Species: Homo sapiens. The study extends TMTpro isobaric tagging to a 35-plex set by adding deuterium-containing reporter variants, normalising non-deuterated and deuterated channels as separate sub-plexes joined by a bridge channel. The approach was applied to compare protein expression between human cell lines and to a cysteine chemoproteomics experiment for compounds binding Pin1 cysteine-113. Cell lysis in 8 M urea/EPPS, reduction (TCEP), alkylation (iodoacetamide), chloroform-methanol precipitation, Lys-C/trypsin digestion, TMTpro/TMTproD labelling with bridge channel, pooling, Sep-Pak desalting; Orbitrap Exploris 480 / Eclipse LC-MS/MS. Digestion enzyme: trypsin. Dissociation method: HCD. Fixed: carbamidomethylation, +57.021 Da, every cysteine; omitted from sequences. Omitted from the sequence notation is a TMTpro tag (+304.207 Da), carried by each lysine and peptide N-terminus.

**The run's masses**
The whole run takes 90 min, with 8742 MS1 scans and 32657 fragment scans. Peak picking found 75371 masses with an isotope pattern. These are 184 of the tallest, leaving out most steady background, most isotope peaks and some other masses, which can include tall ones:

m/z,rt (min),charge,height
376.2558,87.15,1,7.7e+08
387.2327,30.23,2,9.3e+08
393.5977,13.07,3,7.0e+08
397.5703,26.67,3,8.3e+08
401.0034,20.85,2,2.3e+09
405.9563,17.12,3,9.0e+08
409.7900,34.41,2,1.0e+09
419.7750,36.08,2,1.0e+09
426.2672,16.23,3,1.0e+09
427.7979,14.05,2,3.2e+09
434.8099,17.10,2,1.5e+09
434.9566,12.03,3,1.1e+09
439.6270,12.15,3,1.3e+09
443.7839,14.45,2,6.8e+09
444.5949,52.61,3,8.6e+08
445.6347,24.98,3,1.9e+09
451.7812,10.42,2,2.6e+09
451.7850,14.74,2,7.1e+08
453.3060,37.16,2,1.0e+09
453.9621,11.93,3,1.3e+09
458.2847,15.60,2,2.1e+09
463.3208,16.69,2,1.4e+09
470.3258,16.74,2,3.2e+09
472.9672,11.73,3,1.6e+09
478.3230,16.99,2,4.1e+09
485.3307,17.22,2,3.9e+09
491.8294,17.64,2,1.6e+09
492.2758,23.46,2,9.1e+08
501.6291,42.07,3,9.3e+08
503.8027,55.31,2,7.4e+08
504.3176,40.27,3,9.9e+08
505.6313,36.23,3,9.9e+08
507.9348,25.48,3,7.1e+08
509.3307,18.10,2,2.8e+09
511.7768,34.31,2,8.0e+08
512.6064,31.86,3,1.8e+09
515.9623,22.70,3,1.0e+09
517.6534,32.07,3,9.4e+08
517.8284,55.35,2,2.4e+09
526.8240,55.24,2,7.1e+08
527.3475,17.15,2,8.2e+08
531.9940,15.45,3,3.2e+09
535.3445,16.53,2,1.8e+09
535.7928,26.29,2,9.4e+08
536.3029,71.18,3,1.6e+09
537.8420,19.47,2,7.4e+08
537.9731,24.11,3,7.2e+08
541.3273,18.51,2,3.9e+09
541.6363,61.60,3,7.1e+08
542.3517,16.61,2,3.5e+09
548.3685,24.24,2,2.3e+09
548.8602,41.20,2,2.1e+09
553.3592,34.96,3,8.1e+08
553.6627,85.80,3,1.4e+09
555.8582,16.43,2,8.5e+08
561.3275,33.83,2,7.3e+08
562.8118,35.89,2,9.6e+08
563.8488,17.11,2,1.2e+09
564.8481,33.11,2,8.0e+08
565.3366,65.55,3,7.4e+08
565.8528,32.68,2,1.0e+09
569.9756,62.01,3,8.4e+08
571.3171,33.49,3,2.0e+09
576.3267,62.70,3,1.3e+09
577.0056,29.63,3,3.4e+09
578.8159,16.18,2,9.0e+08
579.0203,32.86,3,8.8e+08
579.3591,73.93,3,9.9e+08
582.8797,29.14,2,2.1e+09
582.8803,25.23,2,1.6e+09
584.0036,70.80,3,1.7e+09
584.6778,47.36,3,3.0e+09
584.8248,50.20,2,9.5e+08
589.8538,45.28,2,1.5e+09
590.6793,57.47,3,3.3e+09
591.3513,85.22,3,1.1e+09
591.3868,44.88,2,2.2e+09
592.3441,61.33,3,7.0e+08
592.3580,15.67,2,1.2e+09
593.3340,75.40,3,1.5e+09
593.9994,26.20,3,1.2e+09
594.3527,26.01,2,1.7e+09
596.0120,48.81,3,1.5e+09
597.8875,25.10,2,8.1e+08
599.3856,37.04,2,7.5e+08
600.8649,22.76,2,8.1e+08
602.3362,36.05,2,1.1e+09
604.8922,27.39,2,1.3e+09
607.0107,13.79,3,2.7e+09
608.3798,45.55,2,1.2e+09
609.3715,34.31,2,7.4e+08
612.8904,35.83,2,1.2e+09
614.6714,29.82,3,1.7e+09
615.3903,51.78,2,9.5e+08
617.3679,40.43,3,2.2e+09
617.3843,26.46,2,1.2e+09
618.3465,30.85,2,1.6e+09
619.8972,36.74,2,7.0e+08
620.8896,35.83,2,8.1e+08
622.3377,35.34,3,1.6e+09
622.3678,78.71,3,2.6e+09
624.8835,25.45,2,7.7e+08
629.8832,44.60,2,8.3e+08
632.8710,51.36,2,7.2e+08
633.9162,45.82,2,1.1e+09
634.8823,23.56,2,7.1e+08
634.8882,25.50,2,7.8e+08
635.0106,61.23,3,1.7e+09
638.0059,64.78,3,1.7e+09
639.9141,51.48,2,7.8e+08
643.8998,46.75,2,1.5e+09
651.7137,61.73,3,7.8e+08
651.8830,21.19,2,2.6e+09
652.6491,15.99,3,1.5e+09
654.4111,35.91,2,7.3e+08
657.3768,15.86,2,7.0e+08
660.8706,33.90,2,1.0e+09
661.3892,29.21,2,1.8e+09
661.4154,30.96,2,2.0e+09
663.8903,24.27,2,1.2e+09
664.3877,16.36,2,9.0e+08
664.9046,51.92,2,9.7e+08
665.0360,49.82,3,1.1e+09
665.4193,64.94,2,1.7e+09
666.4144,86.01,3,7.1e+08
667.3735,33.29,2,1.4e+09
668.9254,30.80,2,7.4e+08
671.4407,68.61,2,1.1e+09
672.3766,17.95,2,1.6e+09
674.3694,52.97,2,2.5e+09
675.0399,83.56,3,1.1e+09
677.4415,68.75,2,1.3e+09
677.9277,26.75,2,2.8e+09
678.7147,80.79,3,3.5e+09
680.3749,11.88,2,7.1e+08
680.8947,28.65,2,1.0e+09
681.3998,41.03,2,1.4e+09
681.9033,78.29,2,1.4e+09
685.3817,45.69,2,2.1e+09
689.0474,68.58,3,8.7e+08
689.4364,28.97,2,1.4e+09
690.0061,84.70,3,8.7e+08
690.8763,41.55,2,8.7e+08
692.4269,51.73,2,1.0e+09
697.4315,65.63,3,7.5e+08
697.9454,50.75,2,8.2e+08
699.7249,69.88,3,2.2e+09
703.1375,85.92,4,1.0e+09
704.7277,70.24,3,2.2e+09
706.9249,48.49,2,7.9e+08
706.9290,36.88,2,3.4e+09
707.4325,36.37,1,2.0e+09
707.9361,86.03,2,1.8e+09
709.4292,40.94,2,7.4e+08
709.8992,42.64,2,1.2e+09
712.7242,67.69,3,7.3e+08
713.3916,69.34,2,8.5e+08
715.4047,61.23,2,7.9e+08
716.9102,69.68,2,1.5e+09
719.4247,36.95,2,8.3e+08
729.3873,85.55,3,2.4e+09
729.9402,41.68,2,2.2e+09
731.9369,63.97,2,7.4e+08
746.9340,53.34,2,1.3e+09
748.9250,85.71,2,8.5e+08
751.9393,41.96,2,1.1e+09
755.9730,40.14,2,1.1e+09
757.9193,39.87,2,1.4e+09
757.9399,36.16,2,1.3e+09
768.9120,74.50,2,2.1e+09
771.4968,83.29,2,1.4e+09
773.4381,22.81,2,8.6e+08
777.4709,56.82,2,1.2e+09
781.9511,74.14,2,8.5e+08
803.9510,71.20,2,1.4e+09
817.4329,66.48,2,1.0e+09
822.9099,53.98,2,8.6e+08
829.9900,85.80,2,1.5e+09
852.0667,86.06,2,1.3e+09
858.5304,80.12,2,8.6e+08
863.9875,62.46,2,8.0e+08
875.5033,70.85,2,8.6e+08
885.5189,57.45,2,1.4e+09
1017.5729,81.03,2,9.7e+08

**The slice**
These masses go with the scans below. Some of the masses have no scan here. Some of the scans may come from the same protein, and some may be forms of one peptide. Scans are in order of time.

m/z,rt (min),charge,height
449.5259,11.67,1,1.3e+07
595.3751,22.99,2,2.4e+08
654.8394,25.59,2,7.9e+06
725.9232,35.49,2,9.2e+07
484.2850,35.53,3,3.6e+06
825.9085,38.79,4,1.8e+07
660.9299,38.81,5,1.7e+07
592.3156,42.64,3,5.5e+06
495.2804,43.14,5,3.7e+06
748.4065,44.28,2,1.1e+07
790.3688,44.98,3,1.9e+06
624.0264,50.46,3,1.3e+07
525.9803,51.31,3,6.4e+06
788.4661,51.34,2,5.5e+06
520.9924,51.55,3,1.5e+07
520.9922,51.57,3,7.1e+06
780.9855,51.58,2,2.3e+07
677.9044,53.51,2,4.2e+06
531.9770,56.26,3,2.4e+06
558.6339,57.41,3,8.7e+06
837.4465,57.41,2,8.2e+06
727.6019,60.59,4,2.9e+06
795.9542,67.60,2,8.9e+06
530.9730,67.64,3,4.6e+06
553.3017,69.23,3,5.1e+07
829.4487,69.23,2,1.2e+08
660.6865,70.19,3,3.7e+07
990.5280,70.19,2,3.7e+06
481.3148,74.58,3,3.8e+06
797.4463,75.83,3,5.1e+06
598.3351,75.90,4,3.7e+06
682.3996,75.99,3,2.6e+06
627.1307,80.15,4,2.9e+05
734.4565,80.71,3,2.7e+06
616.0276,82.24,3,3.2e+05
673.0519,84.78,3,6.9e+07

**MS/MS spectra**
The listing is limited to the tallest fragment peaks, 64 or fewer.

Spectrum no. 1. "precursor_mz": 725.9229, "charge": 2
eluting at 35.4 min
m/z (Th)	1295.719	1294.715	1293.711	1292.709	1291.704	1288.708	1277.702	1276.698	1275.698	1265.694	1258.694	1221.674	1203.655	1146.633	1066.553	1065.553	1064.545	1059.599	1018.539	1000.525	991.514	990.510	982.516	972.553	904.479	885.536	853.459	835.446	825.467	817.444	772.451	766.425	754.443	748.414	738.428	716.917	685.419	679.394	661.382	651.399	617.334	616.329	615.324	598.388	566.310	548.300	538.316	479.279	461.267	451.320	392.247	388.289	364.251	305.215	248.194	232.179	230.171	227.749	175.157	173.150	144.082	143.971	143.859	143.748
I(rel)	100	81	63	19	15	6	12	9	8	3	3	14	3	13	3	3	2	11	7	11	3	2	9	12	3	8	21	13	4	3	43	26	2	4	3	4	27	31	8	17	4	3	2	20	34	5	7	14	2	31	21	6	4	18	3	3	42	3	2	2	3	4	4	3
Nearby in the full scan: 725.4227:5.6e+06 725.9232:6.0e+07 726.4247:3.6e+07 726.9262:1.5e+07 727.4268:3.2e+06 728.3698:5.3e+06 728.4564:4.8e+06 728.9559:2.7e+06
Candidates:
1) SSSISSFK - 0.99
Marked peaks:
451.320 → y1
598.388 → y2
685.419 → y3
772.451 → y4
885.536 → y5
1059.599 → y7
392.247 → b1
479.279 → b2
566.310 → b3
679.394 → b4
766.425 → b5
853.459 → b6
1000.525 → b7
754.443 → y4-H2O
461.267 → b2-H2O
548.300 → b3-H2O
661.382 → b4-H2O
748.414 → b5-H2O
835.446 → b6-H2O
982.516 → b7-H2O
364.251 → a1
538.316 → a3
651.399 → a4
738.428 → a5
825.467 → a6
716.917 → precursor-H2O^2
305.215 → intact tag

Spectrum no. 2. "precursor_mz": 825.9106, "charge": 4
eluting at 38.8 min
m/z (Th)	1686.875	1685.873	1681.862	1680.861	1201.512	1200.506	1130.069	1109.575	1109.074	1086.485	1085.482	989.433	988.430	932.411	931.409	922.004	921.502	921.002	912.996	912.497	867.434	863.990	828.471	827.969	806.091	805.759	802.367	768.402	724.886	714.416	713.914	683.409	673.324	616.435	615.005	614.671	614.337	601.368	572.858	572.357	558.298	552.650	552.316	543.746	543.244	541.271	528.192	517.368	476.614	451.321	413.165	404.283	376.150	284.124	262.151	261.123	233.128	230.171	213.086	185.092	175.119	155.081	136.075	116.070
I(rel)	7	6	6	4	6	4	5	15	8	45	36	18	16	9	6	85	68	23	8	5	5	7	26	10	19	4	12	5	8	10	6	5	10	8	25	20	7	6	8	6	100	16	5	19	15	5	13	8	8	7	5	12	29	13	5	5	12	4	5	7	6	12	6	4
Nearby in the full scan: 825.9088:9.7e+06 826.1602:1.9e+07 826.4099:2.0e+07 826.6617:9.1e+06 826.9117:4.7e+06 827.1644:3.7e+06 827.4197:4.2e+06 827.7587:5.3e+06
Candidates:
1) VLVHRPHGPELDADPYDPGEEDPAQSR - 0.99
Marked peaks:
175.119 → y1
262.151 → y2
558.298 → y5
673.324 → y6
802.367 → y7
931.409 → y8
988.430 → y9
1085.482 → y10
543.244 → y10^2
1200.506 → y11
404.283 → b1
517.368 → b2
616.435 → b3
572.357 → b7^2
713.914 → b10^2
827.969 → b12^2
552.316 → b12^3
921.002 → b14^2
614.337 → b14^3
541.271 → y5-NH3
284.124 → int GPE
376.150 → int DPY
413.165 → int PGEE
528.192 → int PGEED
136.075 → imm(Y)
543.746 → y10^2 isotope
989.433 → y9 isotope
1086.485 → y10 isotope
1201.512 → y11 isotope

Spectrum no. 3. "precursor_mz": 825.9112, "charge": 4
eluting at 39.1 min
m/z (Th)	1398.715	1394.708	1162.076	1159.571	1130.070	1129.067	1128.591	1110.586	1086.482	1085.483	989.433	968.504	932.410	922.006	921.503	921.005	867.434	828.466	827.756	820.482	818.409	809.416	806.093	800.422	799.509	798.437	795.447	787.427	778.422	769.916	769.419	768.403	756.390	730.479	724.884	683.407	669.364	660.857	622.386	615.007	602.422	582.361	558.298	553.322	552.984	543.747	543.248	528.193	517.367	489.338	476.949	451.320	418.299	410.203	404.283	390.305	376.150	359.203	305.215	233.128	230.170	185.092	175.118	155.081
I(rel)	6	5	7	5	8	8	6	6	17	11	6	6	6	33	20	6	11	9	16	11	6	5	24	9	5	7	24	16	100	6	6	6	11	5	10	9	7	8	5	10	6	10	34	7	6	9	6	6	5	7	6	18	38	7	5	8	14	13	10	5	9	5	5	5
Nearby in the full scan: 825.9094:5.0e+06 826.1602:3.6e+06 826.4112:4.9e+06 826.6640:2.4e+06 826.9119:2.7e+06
Same precursor as scan 2 and at about the same time. Shared peaks include that scan's b1, b2, b14^2, y1, y5, y10 and y10^2.
Candidates:
1) VLVHRPHGPELDADPYDPGEEDPAQSR - 0.60
Marked peaks:
175.118 → y1
558.298 → y5
1085.483 → y10
543.248 → y10^2
404.283 → b1
517.367 → b2
921.005 → b14^2
305.215 → intact tag

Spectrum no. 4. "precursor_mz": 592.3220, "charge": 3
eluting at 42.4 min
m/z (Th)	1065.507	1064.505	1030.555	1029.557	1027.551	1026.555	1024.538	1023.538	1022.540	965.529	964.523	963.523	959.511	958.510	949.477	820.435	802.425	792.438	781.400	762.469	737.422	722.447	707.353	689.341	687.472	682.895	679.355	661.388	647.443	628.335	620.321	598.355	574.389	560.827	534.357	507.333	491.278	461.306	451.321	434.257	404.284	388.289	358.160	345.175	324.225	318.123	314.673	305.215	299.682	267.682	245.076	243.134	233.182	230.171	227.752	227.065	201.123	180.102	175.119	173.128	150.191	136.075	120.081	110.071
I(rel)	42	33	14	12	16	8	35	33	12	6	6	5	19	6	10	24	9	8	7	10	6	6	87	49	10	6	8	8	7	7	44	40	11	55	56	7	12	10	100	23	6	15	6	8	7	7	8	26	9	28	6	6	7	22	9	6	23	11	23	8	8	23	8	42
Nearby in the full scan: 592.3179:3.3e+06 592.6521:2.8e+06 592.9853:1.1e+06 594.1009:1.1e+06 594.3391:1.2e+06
Candidates:
1) EGESLEDLM(ox)K - 0.90
Marked peaks:
451.321 → y1
598.355 → y2
299.682 → y2^2
434.257 → b1
491.278 → b2
620.321 → b3
707.353 → b4
820.435 → b5
949.477 → b6
1064.505 → b7
534.357 → y2-CH4SO
267.682 → y2-CH4SO^2
647.443 → y3-CH4SO
762.469 → y4-CH4SO
689.341 → b4-H2O
802.425 → b5-H2O
679.355 → a4
792.438 → a5
358.160 → int LED
305.215 → intact tag
1065.507 → b7 isotope

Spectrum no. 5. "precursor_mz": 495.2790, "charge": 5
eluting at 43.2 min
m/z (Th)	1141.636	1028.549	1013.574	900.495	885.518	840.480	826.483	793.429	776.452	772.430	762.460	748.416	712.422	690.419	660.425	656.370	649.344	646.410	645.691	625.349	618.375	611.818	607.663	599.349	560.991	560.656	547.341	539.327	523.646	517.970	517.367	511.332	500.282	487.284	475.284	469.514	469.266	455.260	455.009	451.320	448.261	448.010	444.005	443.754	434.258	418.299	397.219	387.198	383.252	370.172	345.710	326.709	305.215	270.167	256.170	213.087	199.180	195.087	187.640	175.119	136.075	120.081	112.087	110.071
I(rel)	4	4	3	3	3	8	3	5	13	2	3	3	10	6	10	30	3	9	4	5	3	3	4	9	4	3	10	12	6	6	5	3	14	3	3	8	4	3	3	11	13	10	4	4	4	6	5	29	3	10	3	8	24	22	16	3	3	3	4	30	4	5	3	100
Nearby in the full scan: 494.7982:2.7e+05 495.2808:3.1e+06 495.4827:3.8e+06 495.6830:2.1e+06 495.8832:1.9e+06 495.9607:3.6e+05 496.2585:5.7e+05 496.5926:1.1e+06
Candidates:
1) PHLLYRPLEQQHGVIPDR - 0.90
Marked peaks:
175.119 → y1
387.198 → y3
500.282 → y4
599.349 → y5
656.370 → y6
793.429 → y7
397.219 → y7^2
607.663 → y15^3
539.327 → b2
270.167 → b2^2
326.709 → b3^2
383.252 → b4^2
712.422 → b9^2
475.284 → b9^3
776.452 → b10^2
517.970 → b10^3
840.480 → b11^2
560.656 → b11^3
625.349 → b13^3
370.172 → y3-NH3
900.495 → b12-NH3^2
511.332 → a2
195.087 → int HG
213.087 → int PD
110.071 → imm(H)
112.087 → imm(R-NH3)
136.075 → imm(Y)
305.215 → intact tag
560.991 → b11^3 isotope

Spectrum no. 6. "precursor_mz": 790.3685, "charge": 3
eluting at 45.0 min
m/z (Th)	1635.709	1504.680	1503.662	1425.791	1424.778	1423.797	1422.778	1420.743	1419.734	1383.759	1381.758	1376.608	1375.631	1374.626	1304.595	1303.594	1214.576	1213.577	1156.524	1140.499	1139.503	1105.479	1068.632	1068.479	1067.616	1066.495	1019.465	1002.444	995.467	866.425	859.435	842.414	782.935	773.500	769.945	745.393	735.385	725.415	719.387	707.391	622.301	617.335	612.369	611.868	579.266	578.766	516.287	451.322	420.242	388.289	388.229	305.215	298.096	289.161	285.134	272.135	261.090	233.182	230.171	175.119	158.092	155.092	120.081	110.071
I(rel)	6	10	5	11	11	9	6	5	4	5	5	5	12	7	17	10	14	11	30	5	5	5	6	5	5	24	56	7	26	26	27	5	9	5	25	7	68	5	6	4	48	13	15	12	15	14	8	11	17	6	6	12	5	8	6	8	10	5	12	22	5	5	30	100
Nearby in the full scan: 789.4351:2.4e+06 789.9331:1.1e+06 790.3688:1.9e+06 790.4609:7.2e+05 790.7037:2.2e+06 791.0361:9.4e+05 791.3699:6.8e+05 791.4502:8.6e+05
Candidates:
1) DSDLMEAFHCNQTQVNR - 0.99
Marked peaks:
175.119 → y1
289.161 → y2
388.229 → y3
516.287 → y4
617.335 → y5
745.393 → y6
859.435 → y7
1019.465 → y8
1156.524 → y9
578.766 → y9^2
1303.594 → y10
1374.626 → y11
1503.662 → y12
420.242 → b1
622.301 → b3
735.385 → b4
866.425 → b5
995.467 → b6
1066.495 → b7
1213.577 → b8
158.092 → y1-NH3
272.135 → y2-NH3
842.414 → y7-NH3
1002.444 → y8-NH3
1139.503 → y9-NH3
707.391 → a4
261.090 → int ME
285.134 → int FH
298.096 → int HC
110.071 → imm(H)
120.081 → imm(F)
305.215 → intact tag
579.266 → y9^2 isotope
1140.499 → y9-NH3 isotope
1214.576 → b8 isotope

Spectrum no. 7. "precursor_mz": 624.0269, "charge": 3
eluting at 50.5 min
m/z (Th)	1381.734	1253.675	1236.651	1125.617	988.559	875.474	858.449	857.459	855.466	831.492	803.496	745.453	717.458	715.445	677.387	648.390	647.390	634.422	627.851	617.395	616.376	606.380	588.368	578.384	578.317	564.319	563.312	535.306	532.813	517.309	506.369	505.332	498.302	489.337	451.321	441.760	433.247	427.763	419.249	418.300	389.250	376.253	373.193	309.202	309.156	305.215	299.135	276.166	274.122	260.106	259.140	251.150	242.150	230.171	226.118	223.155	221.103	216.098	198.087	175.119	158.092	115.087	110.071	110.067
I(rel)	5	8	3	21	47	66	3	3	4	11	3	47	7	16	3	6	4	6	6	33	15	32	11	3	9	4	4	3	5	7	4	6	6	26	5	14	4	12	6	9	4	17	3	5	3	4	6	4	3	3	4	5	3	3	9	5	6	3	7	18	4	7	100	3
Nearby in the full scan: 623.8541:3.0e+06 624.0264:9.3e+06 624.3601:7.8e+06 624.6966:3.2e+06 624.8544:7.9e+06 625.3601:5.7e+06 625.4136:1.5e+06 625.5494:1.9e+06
Candidates:
1) ALQQHLCVVQLTR - 0.99
Marked peaks:
175.119 → y1
276.166 → y2
389.250 → y3
517.309 → y4
616.376 → y5
715.445 → y6
875.474 → y7
988.559 → y8
1125.617 → y9
563.312 → y9^2
1253.675 → y10
1381.734 → y11
376.253 → b1
489.337 → b2
617.395 → b3
745.453 → b4
441.760 → b5^2
498.302 → b6^2
578.317 → b7^2
627.851 → b8^2
677.387 → b9^2
158.092 → y1-NH3
259.140 → y2-NH3
857.459 → y7-H2O
858.449 → y7-NH3
1236.651 → y10-NH3
433.247 → b5-NH3^2
717.458 → a4
223.155 → int HL-CO
242.150 → int LQ
251.150 → int HL
260.106 → int CV
274.122 → int LC
373.193 → int LCV
110.071 → imm(H)
305.215 → intact tag

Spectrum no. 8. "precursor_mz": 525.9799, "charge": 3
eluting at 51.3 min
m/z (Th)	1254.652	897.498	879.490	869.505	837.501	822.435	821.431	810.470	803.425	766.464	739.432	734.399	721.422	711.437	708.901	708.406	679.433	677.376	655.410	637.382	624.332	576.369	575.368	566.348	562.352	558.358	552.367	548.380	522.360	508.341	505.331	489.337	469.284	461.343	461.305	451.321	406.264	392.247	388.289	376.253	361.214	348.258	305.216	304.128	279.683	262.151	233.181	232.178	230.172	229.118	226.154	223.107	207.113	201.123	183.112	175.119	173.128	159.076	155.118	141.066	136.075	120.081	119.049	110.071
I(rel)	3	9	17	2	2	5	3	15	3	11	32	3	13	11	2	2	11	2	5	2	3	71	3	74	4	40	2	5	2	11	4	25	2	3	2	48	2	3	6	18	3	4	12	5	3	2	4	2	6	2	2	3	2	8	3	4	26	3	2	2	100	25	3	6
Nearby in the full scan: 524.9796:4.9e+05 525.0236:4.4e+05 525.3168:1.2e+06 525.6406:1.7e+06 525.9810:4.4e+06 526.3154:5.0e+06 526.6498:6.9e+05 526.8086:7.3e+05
Candidates:
1) ALSYASLDK - 0.99
Marked peaks:
451.321 → y1
566.348 → y2
679.433 → y3
766.464 → y4
837.501 → y5
376.253 → b1
489.337 → b2
576.369 → b3
739.432 → b4
810.470 → b5
897.498 → b6
558.358 → b3-H2O
721.422 → b4-H2O
879.490 → b6-H2O
348.258 → a1
461.343 → a2
711.437 → a4
869.505 → a6
141.066 → int AS-H2O
159.076 → int AS
173.128 → int LS-CO
183.112 → int LS-H2O
201.123 → int LS
229.118 → int LD
136.075 → imm(Y)
305.216 → intact tag

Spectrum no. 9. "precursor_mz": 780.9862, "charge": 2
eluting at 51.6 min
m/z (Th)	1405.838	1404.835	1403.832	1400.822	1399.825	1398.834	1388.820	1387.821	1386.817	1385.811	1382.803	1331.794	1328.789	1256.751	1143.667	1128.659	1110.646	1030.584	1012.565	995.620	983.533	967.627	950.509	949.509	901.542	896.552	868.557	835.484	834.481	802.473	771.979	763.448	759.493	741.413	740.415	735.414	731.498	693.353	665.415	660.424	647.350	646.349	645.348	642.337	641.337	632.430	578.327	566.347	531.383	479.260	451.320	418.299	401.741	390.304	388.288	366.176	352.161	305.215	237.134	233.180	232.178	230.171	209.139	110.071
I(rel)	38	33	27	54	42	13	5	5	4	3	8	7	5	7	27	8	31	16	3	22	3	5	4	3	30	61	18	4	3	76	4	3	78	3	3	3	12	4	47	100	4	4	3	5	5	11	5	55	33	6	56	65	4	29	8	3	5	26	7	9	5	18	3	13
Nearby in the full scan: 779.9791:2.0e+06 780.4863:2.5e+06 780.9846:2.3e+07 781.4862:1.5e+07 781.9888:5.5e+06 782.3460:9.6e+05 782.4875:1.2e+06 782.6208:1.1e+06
Candidates:
1) ILEVHVDK - 0.99
Marked peaks:
451.320 → y1
566.347 → y2
665.415 → y3
802.473 → y4
401.741 → y4^2
901.542 → y5
1030.584 → y6
1143.667 → y7
418.299 → b1
531.383 → b2
660.424 → b3
759.493 → b4
896.552 → b5
995.620 → b6
1110.646 → b7
1012.565 → y6-H2O
390.304 → a1
632.430 → a3
731.498 → a4
868.557 → a5
967.627 → a6
771.979 → precursor-H2O^2
209.139 → int VH-CO
237.134 → int VH
352.161 → int HVD
366.176 → int EVH
479.260 → int LEVH
110.071 → imm(H)
305.215 → intact tag

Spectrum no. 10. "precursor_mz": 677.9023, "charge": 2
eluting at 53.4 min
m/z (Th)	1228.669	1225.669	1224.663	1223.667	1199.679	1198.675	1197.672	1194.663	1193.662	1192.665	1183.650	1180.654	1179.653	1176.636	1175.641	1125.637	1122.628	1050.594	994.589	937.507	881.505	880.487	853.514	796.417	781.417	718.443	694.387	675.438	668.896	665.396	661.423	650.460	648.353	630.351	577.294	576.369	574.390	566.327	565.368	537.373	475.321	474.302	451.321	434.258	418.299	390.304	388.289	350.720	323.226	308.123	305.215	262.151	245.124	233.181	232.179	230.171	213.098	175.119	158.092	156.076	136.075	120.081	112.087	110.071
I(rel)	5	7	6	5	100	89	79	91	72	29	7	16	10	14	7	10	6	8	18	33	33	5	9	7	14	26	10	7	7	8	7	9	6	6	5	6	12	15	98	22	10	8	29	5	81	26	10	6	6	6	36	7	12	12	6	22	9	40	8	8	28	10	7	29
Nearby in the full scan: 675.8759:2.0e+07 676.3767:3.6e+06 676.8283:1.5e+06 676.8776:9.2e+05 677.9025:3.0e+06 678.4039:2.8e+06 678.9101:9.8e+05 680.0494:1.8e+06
Candidates:
1) LGVSGYLVSR - 0.99
Marked peaks:
175.119 → y1
262.151 → y2
474.302 → y4
694.387 → y6
781.417 → y7
880.487 → y8
937.507 → y9
418.299 → b1
475.321 → b2
574.390 → b3
661.423 → b4
718.443 → b5
881.505 → b6
994.589 → b7
158.092 → y1-NH3
245.124 → y2-NH3
390.304 → a1
853.514 → a6
668.896 → precursor-H2O^2
308.123 → int SGY
112.087 → imm(R-NH3)
136.075 → imm(Y)
305.215 → intact tag

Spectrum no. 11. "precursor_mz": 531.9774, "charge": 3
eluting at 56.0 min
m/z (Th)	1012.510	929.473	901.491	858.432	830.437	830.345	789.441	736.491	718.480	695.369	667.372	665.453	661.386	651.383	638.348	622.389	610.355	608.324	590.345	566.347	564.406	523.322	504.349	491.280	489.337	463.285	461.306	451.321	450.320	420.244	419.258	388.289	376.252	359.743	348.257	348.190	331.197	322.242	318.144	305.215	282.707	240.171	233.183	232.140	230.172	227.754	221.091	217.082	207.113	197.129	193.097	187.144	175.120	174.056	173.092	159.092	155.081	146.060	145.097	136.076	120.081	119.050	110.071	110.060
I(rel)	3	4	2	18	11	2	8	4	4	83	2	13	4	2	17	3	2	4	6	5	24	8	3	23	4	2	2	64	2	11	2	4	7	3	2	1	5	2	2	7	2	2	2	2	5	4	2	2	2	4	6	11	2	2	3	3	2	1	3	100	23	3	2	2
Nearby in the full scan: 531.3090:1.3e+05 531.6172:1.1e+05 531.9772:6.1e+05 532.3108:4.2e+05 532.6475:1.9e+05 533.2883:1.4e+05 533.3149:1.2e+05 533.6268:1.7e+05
Candidates:
1) DAFGYATLK - 0.99
Marked peaks:
451.321 → y1
564.406 → y2
282.707 → y2^2
665.453 → y3
736.491 → y4
420.244 → b1
491.280 → b2
638.348 → b3
695.369 → b4
858.432 → b5
929.473 → b6
718.480 → y4-H2O
359.743 → y4-H2O^2
1012.510 → b7-H2O
463.285 → a2
610.355 → a3
667.372 → a4
830.437 → a5
145.097 → int AT-CO
155.081 → int AT-H2O
173.092 → int AT
193.097 → int GY-CO
221.091 → int GY
120.081 → imm(F)
136.076 → imm(Y)
305.215 → intact tag

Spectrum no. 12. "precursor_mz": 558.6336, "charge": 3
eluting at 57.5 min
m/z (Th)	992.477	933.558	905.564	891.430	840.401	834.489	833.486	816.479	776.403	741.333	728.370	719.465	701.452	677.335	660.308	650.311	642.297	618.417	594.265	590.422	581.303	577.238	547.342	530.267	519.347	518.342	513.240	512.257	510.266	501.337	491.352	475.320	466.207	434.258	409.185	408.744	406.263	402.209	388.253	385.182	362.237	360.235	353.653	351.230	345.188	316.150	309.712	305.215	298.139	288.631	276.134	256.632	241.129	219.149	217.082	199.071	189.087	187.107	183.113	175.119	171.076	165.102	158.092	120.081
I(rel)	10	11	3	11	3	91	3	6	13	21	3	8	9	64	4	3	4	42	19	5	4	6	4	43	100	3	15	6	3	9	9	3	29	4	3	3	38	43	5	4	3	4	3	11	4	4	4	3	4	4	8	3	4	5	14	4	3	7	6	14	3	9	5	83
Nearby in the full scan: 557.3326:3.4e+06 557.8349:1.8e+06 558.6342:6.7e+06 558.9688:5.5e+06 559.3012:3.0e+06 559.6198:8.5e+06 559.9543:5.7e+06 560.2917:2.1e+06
Candidates:
1) TIVTDVFQGSM(ox)R - 0.99
Marked peaks:
175.119 → y1
409.185 → y3
466.207 → y4
594.265 → y5
741.333 → y6
840.401 → y7
406.263 → b1
519.347 → b2
618.417 → b3
719.465 → b4
834.489 → b5
933.558 → b6
158.092 → y1-NH3
345.188 → y3-CH4SO
402.209 → y4-CH4SO
530.267 → y5-CH4SO
577.238 → y5-NH3
288.631 → y5-H2O^2
677.335 → y6-CH4SO
776.403 → y7-CH4SO
891.430 → y8-CH4SO
992.477 → y9-CH4SO
501.337 → b2-H2O
701.452 → b4-H2O
816.479 → b5-H2O
491.352 → a2
590.422 → a3
905.564 → a6
189.087 → int TD-CO
199.071 → int TD-H2O
217.082 → int TD
276.134 → int FQ
298.139 → int VTD-H2O
316.150 → int VTD
120.081 → imm(F)
305.215 → intact tag

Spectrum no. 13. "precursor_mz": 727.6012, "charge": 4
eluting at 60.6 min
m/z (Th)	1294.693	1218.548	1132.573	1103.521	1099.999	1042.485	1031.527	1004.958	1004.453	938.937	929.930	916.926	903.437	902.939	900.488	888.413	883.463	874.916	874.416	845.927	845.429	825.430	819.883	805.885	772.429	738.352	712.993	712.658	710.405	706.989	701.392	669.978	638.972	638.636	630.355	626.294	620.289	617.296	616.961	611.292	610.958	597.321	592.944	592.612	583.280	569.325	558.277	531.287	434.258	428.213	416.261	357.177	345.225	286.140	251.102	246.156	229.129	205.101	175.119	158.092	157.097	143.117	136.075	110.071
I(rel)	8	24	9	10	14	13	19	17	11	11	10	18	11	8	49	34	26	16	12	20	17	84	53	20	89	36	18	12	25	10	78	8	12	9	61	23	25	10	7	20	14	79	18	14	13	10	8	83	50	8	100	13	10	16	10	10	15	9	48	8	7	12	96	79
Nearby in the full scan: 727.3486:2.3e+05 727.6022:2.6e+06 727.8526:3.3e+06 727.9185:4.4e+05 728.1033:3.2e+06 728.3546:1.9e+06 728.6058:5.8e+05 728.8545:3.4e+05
Candidates:
1) EYLDYDDTRYHTMQAAVDAVAR - 0.99
Marked peaks:
175.119 → y1
246.156 → y2
345.225 → y3
416.261 → y4
531.287 → y5
630.355 → y6
701.392 → y7
772.429 → y8
900.488 → y9
1031.527 → y10
1132.573 → y11
845.429 → y15^2
902.939 → y16^2
434.258 → b1
597.321 → b2
710.405 → b3
825.430 → b4
1103.521 → b6
1218.548 → b7
738.352 → b9^2
819.883 → b10^2
888.413 → b11^2
592.612 → b11^3
938.937 → b12^2
626.294 → b12^3
1004.453 → b13^2
669.978 → b13^3
712.658 → b14^3
158.092 → y1-NH3
229.129 → y2-NH3
883.463 → y9-NH3
558.277 → y11-NH3^2
929.930 → b12-H2O^2
569.325 → a2
286.140 → int AVD
357.177 → int AAVD
110.071 → imm(H)
136.075 → imm(Y)
592.944 → b11^3 isotope
712.993 → b14^3 isotope
845.927 → y15^2 isotope
903.437 → y16^2 isotope
1004.958 → b13^2 isotope

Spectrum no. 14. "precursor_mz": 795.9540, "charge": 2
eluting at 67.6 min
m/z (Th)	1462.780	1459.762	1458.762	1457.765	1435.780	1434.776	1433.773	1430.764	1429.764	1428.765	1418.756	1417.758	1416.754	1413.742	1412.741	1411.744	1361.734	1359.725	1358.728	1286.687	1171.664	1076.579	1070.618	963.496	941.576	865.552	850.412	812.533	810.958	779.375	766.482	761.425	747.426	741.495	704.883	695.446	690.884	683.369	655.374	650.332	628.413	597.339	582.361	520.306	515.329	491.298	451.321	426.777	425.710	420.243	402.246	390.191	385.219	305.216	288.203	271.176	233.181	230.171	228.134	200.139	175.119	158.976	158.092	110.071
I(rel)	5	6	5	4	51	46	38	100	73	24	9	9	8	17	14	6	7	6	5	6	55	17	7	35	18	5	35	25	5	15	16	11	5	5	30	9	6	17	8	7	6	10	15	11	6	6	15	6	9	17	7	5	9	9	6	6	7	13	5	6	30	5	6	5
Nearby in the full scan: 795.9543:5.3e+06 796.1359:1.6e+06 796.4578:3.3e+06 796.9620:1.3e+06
Candidates:
1) DTEEALLINLR - 0.99
Marked peaks:
175.119 → y1
288.203 → y2
402.246 → y3
515.329 → y4
628.413 → y5
741.495 → y6
812.533 → y7
941.576 → y8
1070.618 → y9
1171.664 → y10
420.243 → b1
650.332 → b3
779.375 → b4
850.412 → b5
963.496 → b6
1076.579 → b7
158.092 → y1-NH3
271.176 → y2-NH3
385.219 → y3-NH3
1286.687 → b9-NH3
305.216 → intact tag

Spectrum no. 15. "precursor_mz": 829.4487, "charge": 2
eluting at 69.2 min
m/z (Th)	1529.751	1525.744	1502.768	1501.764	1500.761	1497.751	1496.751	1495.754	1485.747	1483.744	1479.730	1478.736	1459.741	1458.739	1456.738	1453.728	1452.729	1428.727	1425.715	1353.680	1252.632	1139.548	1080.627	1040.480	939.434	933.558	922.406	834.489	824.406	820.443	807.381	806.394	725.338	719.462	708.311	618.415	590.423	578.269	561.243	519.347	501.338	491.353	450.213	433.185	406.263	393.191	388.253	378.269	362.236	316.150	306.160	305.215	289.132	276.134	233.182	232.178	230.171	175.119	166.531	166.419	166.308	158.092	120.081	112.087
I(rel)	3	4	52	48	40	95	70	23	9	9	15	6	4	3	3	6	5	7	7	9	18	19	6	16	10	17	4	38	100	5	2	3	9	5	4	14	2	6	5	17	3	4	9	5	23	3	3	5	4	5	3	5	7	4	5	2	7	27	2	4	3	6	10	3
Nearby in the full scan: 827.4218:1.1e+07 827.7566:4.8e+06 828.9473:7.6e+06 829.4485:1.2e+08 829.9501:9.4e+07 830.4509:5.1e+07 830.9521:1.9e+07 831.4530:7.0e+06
Compared with scan 12, this peptide measures about 16.00 Da lighter. Recurring here: that scan's b1, b2, b3, b4, b5, b6 and y1. Shifted by that mass: scan 12's y3 to 393.191, y4 to 450.213, y5 to 578.269, y6 to 725.338, y7 to 824.406.
Candidates:
1) TIVTDVFQGSMR - 0.99
Marked peaks:
175.119 → y1
306.160 → y2
393.191 → y3
450.213 → y4
578.269 → y5
725.338 → y6
824.406 → y7
939.434 → y8
1040.480 → y9
1139.548 → y10
1252.632 → y11
406.263 → b1
519.347 → b2
618.415 → b3
719.462 → b4
834.489 → b5
933.558 → b6
1080.627 → b7
158.092 → y1-NH3
289.132 → y2-NH3
433.185 → y4-NH3
561.243 → y5-NH3
708.311 → y6-NH3
806.394 → y7-H2O
807.381 → y7-NH3
922.406 → y8-NH3
501.338 → b2-H2O
378.269 → a1
491.353 → a2
590.423 → a3
820.443 → precursor-H2O^2
276.134 → int FQ
316.150 → int VTD
112.087 → imm(R-NH3)
120.081 → imm(F)
305.215 → intact tag

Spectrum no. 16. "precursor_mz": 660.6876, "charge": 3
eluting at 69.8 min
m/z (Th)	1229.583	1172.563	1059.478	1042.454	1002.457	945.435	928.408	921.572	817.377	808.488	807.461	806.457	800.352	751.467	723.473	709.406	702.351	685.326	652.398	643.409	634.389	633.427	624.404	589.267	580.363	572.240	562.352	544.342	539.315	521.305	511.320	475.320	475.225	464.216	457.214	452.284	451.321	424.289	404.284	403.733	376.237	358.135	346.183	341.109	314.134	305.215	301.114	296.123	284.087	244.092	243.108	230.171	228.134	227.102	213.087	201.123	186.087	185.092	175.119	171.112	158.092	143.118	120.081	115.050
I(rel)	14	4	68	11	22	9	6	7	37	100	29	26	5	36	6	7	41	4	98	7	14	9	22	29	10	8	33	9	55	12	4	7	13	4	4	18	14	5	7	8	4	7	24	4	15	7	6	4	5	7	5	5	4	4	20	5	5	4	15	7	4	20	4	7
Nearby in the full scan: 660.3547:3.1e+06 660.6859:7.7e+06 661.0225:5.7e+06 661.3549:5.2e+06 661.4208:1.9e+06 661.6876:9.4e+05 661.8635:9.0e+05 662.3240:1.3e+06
Candidates:
1) FSLVGIGGQDLNEGNR - 0.99
Marked peaks:
175.119 → y1
346.183 → y3
475.225 → y4
589.267 → y5
702.351 → y6
817.377 → y7
945.435 → y8
1002.457 → y9
1059.478 → y10
1172.563 → y11
1229.583 → y12
452.284 → b1
539.315 → b2
652.398 → b3
751.467 → b4
808.488 → b5
921.572 → b6
158.092 → y1-NH3
457.214 → y4-H2O
572.240 → y5-NH3
685.326 → y6-NH3
800.352 → y7-NH3
928.408 → y8-NH3
464.216 → y8-H2O^2
1042.454 → y10-NH3
521.305 → b2-H2O
634.389 → b3-H2O
424.289 → a1
511.320 → a2
624.404 → a3
723.473 → a4
115.050 → int GG
143.118 → int GI-CO
171.112 → int GI
186.087 → int GQ
201.123 → int SL
228.134 → int LN
243.108 → int GGQ
244.092 → int QD
301.114 → int GQD
358.135 → int GGQD
120.081 → imm(F)
305.215 → intact tag

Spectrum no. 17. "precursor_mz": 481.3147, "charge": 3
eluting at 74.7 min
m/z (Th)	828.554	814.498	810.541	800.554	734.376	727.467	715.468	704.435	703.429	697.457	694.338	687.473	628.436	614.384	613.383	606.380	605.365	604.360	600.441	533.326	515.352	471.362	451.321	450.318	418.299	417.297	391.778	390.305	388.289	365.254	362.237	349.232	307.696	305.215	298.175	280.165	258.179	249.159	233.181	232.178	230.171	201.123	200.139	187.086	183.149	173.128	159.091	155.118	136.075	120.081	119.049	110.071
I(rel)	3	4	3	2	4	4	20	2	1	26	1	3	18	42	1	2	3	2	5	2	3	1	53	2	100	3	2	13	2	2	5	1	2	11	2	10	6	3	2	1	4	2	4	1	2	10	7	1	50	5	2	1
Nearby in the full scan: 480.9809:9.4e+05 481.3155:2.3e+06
Candidates:
1) LPLSLYK - 0.99
Marked peaks:
451.321 → y1
614.384 → y2
307.696 → y2^2
727.467 → y3
814.498 → y4
418.299 → b1
515.352 → b2
628.436 → b3
715.468 → b4
828.554 → b5
697.457 → b4-H2O
810.541 → b5-H2O
390.305 → a1
600.441 → a3
687.473 → a4
800.554 → a5
173.128 → int LS-CO
201.123 → int LS
280.165 → int PLS-H2O
298.175 → int PLS
136.075 → imm(Y)
305.215 → intact tag

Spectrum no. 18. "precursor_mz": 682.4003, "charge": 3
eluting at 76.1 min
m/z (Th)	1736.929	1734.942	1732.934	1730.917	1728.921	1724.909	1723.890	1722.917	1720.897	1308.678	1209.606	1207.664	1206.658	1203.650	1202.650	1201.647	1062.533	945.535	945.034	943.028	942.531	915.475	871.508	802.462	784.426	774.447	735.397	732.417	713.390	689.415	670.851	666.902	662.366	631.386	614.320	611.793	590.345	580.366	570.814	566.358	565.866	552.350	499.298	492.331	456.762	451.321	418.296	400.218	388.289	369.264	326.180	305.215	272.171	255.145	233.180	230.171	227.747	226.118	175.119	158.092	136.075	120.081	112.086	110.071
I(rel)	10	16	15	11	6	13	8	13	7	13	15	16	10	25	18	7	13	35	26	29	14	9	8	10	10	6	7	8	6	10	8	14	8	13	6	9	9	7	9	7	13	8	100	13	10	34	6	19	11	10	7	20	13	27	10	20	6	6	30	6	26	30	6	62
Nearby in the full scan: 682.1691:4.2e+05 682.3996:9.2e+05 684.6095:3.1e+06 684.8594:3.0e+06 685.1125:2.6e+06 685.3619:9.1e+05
Candidates:
1) KVFFMAVDGVAPR - 0.99
Marked peaks:
175.119 → y1
272.171 → y2
499.298 → y5
614.320 → y6
713.390 → y7
784.426 → y8
915.475 → y9
1062.533 → y10
1209.606 → y11
1308.678 → y12
369.264 → b1^2
492.331 → b3^2
565.866 → b4^2
631.386 → b5^2
666.902 → b6^2
802.462 → b9^2
158.092 → y1-NH3
255.145 → y2-NH3
326.180 → y3-NH3
112.086 → imm(R-NH3)
120.081 → imm(F)
305.215 → intact tag

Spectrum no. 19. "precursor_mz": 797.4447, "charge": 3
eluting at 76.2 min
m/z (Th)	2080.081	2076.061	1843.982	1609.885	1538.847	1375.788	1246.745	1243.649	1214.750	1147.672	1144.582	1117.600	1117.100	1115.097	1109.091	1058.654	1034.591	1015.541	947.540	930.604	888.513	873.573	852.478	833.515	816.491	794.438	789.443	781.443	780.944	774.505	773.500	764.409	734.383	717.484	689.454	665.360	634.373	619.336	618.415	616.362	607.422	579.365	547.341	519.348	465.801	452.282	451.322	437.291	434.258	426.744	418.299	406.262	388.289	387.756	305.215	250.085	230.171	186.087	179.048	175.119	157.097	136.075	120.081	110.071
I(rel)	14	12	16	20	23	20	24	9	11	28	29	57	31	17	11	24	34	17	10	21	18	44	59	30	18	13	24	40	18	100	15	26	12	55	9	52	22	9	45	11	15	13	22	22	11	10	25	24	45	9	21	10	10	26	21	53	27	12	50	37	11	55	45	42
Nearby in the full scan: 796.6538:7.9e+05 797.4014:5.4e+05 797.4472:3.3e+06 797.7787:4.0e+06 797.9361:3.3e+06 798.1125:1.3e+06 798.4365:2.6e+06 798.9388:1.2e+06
Candidates:
1) EISFAYEVLSNPEKR - 0.99
Marked peaks:
175.119 → y1
607.422 → y2
833.515 → y4
1034.591 → y6
1147.672 → y7
1246.745 → y8
1375.788 → y9
1538.847 → y10
1609.885 → y11
1843.982 → y13
434.258 → b1
547.341 → b2
634.373 → b3
781.443 → b4
852.478 → b5
1015.541 → b6
1144.582 → b7
1243.649 → b8
816.491 → y4-NH3
616.362 → b3-H2O
406.262 → a1
519.348 → a2
120.081 → imm(F)
136.075 → imm(Y)
305.215 → intact tag

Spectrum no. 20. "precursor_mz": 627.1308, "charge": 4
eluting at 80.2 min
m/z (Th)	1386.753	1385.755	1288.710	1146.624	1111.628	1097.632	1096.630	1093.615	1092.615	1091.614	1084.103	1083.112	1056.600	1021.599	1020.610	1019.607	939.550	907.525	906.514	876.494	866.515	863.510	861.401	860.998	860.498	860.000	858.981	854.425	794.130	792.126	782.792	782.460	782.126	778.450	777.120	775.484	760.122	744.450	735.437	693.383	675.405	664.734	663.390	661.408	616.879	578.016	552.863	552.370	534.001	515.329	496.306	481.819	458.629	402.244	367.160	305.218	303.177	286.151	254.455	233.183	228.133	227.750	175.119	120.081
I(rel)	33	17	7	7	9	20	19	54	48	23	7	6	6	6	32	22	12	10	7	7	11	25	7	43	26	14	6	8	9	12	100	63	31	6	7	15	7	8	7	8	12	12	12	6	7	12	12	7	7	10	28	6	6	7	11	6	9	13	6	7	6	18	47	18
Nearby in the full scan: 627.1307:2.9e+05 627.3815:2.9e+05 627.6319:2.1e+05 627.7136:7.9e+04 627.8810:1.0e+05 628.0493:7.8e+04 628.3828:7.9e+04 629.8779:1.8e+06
Candidates:
1) NIKRPPGDIMFLLVQR - 0.99
Marked peaks:
175.119 → y1
303.177 → y2
402.244 → y3
515.329 → y4
775.484 → y6
906.514 → y7
1019.607 → y8
1288.710 → y11
1385.755 → y12
693.383 → y12^2
496.306 → b8^3
534.001 → b9^3
939.550 → b11^2
286.151 → y2-NH3
552.370 → b4-NH3^2
735.437 → b8-NH3^2
367.160 → int PPGD
120.081 → imm(F)

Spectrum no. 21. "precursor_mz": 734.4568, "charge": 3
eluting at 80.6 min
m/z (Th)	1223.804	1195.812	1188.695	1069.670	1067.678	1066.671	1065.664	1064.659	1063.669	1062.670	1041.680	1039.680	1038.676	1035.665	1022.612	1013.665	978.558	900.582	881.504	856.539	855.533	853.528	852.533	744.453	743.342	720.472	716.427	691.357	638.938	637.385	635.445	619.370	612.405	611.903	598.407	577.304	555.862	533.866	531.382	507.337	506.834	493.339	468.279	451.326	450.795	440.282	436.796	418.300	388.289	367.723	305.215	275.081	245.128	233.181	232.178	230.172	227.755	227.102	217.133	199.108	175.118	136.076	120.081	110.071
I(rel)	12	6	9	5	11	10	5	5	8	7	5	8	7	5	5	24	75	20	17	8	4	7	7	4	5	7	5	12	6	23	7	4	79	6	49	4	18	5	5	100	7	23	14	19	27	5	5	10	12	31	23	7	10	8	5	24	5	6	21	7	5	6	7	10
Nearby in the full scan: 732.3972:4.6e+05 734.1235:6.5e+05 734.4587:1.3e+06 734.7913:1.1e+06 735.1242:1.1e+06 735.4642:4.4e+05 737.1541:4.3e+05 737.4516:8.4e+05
Candidates:
1) YKLPIPFPEGK - 0.99
Marked peaks:
451.326 → y1
637.385 → y3
367.723 → y4^2
881.504 → y5
978.558 → y6
1188.695 → y8
468.279 → b1
900.582 → b2
450.795 → b2^2
1013.665 → b3
507.337 → b3^2
555.862 → b4^2
1223.804 → b5
612.405 → b5^2
619.370 → y3-H2O
716.427 → y4-H2O
440.282 → a1
1195.812 → a5
199.108 → int PE-CO
217.133 → int PF-CO
227.102 → int PE
245.128 → int PF
120.081 → imm(F)
136.076 → imm(Y)
305.215 → intact tag

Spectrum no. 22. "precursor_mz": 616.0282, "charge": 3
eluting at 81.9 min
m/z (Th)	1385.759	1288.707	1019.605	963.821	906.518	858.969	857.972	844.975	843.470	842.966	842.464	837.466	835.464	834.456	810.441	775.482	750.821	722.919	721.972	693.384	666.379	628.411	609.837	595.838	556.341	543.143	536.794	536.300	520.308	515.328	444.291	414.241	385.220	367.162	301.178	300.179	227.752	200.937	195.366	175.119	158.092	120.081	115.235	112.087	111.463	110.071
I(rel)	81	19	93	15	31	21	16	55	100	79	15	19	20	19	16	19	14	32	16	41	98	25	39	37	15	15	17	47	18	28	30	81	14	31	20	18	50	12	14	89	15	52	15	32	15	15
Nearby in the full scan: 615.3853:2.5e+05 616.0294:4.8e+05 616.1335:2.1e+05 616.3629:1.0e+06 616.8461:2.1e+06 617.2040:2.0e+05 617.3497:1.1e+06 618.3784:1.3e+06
Relative to scan 20, the neutral mass is about 659.43 Da lighter. Recurring here: that scan's y1, y4, y6, y7, y8, y11, y12 and y12^2. Moved by the same mass, divided by the ion's charge: scan 20's b11^2 to 609.837 (b8^2 here).
Candidates:
1) RPPGDIMFLLVQR - 0.99
Marked peaks:
175.119 → y1
515.328 → y4
628.411 → y5
775.482 → y6
906.518 → y7
1019.605 → y8
1288.707 → y11
1385.759 → y12
693.384 → y12^2
414.241 → b5^2
536.300 → b7^2
609.837 → b8^2
666.379 → b9^2
722.919 → b10^2
158.092 → y1-NH3
385.220 → y3-NH3
810.441 → b5-NH3
367.162 → int PPGD
112.087 → imm(R-NH3)
120.081 → imm(F)

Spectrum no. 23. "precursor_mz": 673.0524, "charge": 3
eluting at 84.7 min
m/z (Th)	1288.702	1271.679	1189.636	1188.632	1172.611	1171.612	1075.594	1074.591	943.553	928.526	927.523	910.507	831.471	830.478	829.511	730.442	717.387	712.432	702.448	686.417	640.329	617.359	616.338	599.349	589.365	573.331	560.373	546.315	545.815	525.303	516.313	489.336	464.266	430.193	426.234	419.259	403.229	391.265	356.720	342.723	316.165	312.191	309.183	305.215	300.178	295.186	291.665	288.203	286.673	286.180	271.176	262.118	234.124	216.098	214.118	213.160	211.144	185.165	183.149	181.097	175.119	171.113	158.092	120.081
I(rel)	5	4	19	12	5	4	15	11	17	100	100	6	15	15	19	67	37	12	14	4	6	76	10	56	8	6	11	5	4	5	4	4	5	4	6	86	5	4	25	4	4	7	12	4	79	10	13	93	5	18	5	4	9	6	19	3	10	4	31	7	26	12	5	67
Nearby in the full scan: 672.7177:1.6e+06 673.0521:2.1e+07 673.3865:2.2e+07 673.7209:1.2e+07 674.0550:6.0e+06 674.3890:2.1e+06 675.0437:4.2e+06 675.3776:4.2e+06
Candidates:
1) NPTIVNFPITNVDLR - 0.99
Marked peaks:
175.119 → y1
288.203 → y2
403.229 → y3
616.338 → y5
717.387 → y6
830.478 → y7
927.523 → y8
464.266 → y8^2
1074.591 → y9
1188.632 → y10
419.259 → b1
516.313 → b2
617.359 → b3
730.442 → b4
829.511 → b5
943.553 → b6
158.092 → y1-NH3
271.176 → y2-NH3
910.507 → y8-NH3
1171.612 → y10-NH3
599.349 → b3-H2O
712.432 → b4-H2O
391.265 → a1
589.365 → a3
702.448 → a4
183.149 → int PI-CO
185.165 → int IV-CO
211.144 → int PI
213.160 → int IV
214.118 → int VN
216.098 → int TN
234.124 → int NF-CO
262.118 → int NF
312.191 → int PTI
426.234 → int PITN
430.193 → int TNVD
525.303 → int PTIVN
640.329 → int PITNVD
120.081 → imm(F)
305.215 → intact tag
928.526 → y8 isotope
1075.594 → y9 isotope
1172.611 → y10-NH3 isotope

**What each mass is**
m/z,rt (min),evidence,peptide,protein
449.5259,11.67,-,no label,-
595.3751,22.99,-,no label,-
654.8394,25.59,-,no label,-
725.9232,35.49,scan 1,SSSISSFK,LCP1
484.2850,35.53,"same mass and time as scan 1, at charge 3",SSSISSFK,LCP1
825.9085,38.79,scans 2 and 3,VLVHRPHGPELDADPYDPGEEDPAQSR,NOC4L
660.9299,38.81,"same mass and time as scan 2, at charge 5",VLVHRPHGPELDADPYDPGEEDPAQSR,NOC4L
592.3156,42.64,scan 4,EGESLEDLM(ox)K,LCP1
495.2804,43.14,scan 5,PHLLYRPLEQQHGVIPDR,XRN1
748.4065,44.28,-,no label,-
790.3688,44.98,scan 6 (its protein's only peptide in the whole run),DSDLMEAFHCNQTQVNR,RAD1 (rests on one peptide)
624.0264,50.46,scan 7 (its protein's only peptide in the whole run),ALQQHLCVVQLTR,NAA25 (rests on one peptide)
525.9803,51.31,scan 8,ALSYASLDK,RICTOR
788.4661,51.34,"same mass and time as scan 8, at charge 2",ALSYASLDK,RICTOR
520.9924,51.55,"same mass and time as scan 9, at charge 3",ILEVHVDK,DNAJA2
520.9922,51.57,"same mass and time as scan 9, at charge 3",ILEVHVDK,DNAJA2
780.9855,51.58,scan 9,ILEVHVDK,DNAJA2
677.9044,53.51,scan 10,LGVSGYLVSR,XRN1
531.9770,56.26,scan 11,DAFGYATLK,RICTOR
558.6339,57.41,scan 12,TIVTDVFQGSM(ox)R,USP39
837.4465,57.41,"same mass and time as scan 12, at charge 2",TIVTDVFQGSM(ox)R,USP39
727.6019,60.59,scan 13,EYLDYDDTRYHTMQAAVDAVAR,NOC4L
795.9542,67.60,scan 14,DTEEALLINLR,RICTOR
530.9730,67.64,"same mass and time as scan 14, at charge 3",DTEEALLINLR,RICTOR
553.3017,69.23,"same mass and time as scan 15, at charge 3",TIVTDVFQGSMR,USP39
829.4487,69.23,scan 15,TIVTDVFQGSMR,USP39
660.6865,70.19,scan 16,FSLVGIGGQDLNEGNR,LCP1
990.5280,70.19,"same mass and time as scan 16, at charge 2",FSLVGIGGQDLNEGNR,LCP1
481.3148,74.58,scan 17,LPLSLYK,NOC4L
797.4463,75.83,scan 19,EISFAYEVLSNPEKR,DNAJA2
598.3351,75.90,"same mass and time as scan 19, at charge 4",EISFAYEVLSNPEKR,DNAJA2
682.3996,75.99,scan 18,KVFFMAVDGVAPR,XRN1
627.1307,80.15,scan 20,NIKRPPGDIMFLLVQR,USP39
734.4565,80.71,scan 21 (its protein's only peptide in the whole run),YKLPIPFPEGK,VRK2 (rests on one peptide)
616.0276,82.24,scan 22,RPPGDIMFLLVQR,USP39
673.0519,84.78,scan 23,NPTIVNFPITNVDLR,USP39

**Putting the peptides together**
- Scans 1, 4 and 16: 3 peptides of Plastin-2 (LCP1, P13796). These scans cover residues 254-263, 473-488 and 535-542 of its 627 residues.
- Scans 2, 13 and 17: 3 peptides of Nucleolar complex protein 4 homolog (NOC4L, Q9BVI4). These scans cover residues 173-194, 264-270 and 403-429 of its 516 residues. Scan 3 may belong here too.
- Scans 5, 10 and 18: 3 peptides of 5'-3' exoribonuclease 1 (XRN1, Q8IZH2). These scans cover residues 79-91, 921-930 and 1082-1099 of its 1706 residues.
- Scans 8, 11 and 14: 3 peptides of Rapamycin-insensitive companion of mTOR (RICTOR, Q6R327). These scans cover residues 523-533, 1326-1334 and 1383-1391 of its 1708 residues.
- Scans 9 and 19: 2 peptides of DnaJ homolog subfamily A member 2 (DNAJA2, O60884). These scans cover residues 49-63 and 216-223 of its 412 residues.
- Scans 12, 15, 20, 22 and 23: 4 peptides of Ubiquitin carboxyl-terminal hydrolase 39 (USP39, Q53GS9). These scans cover residues 261-276, 343-354 and 467-481 of its 565 residues.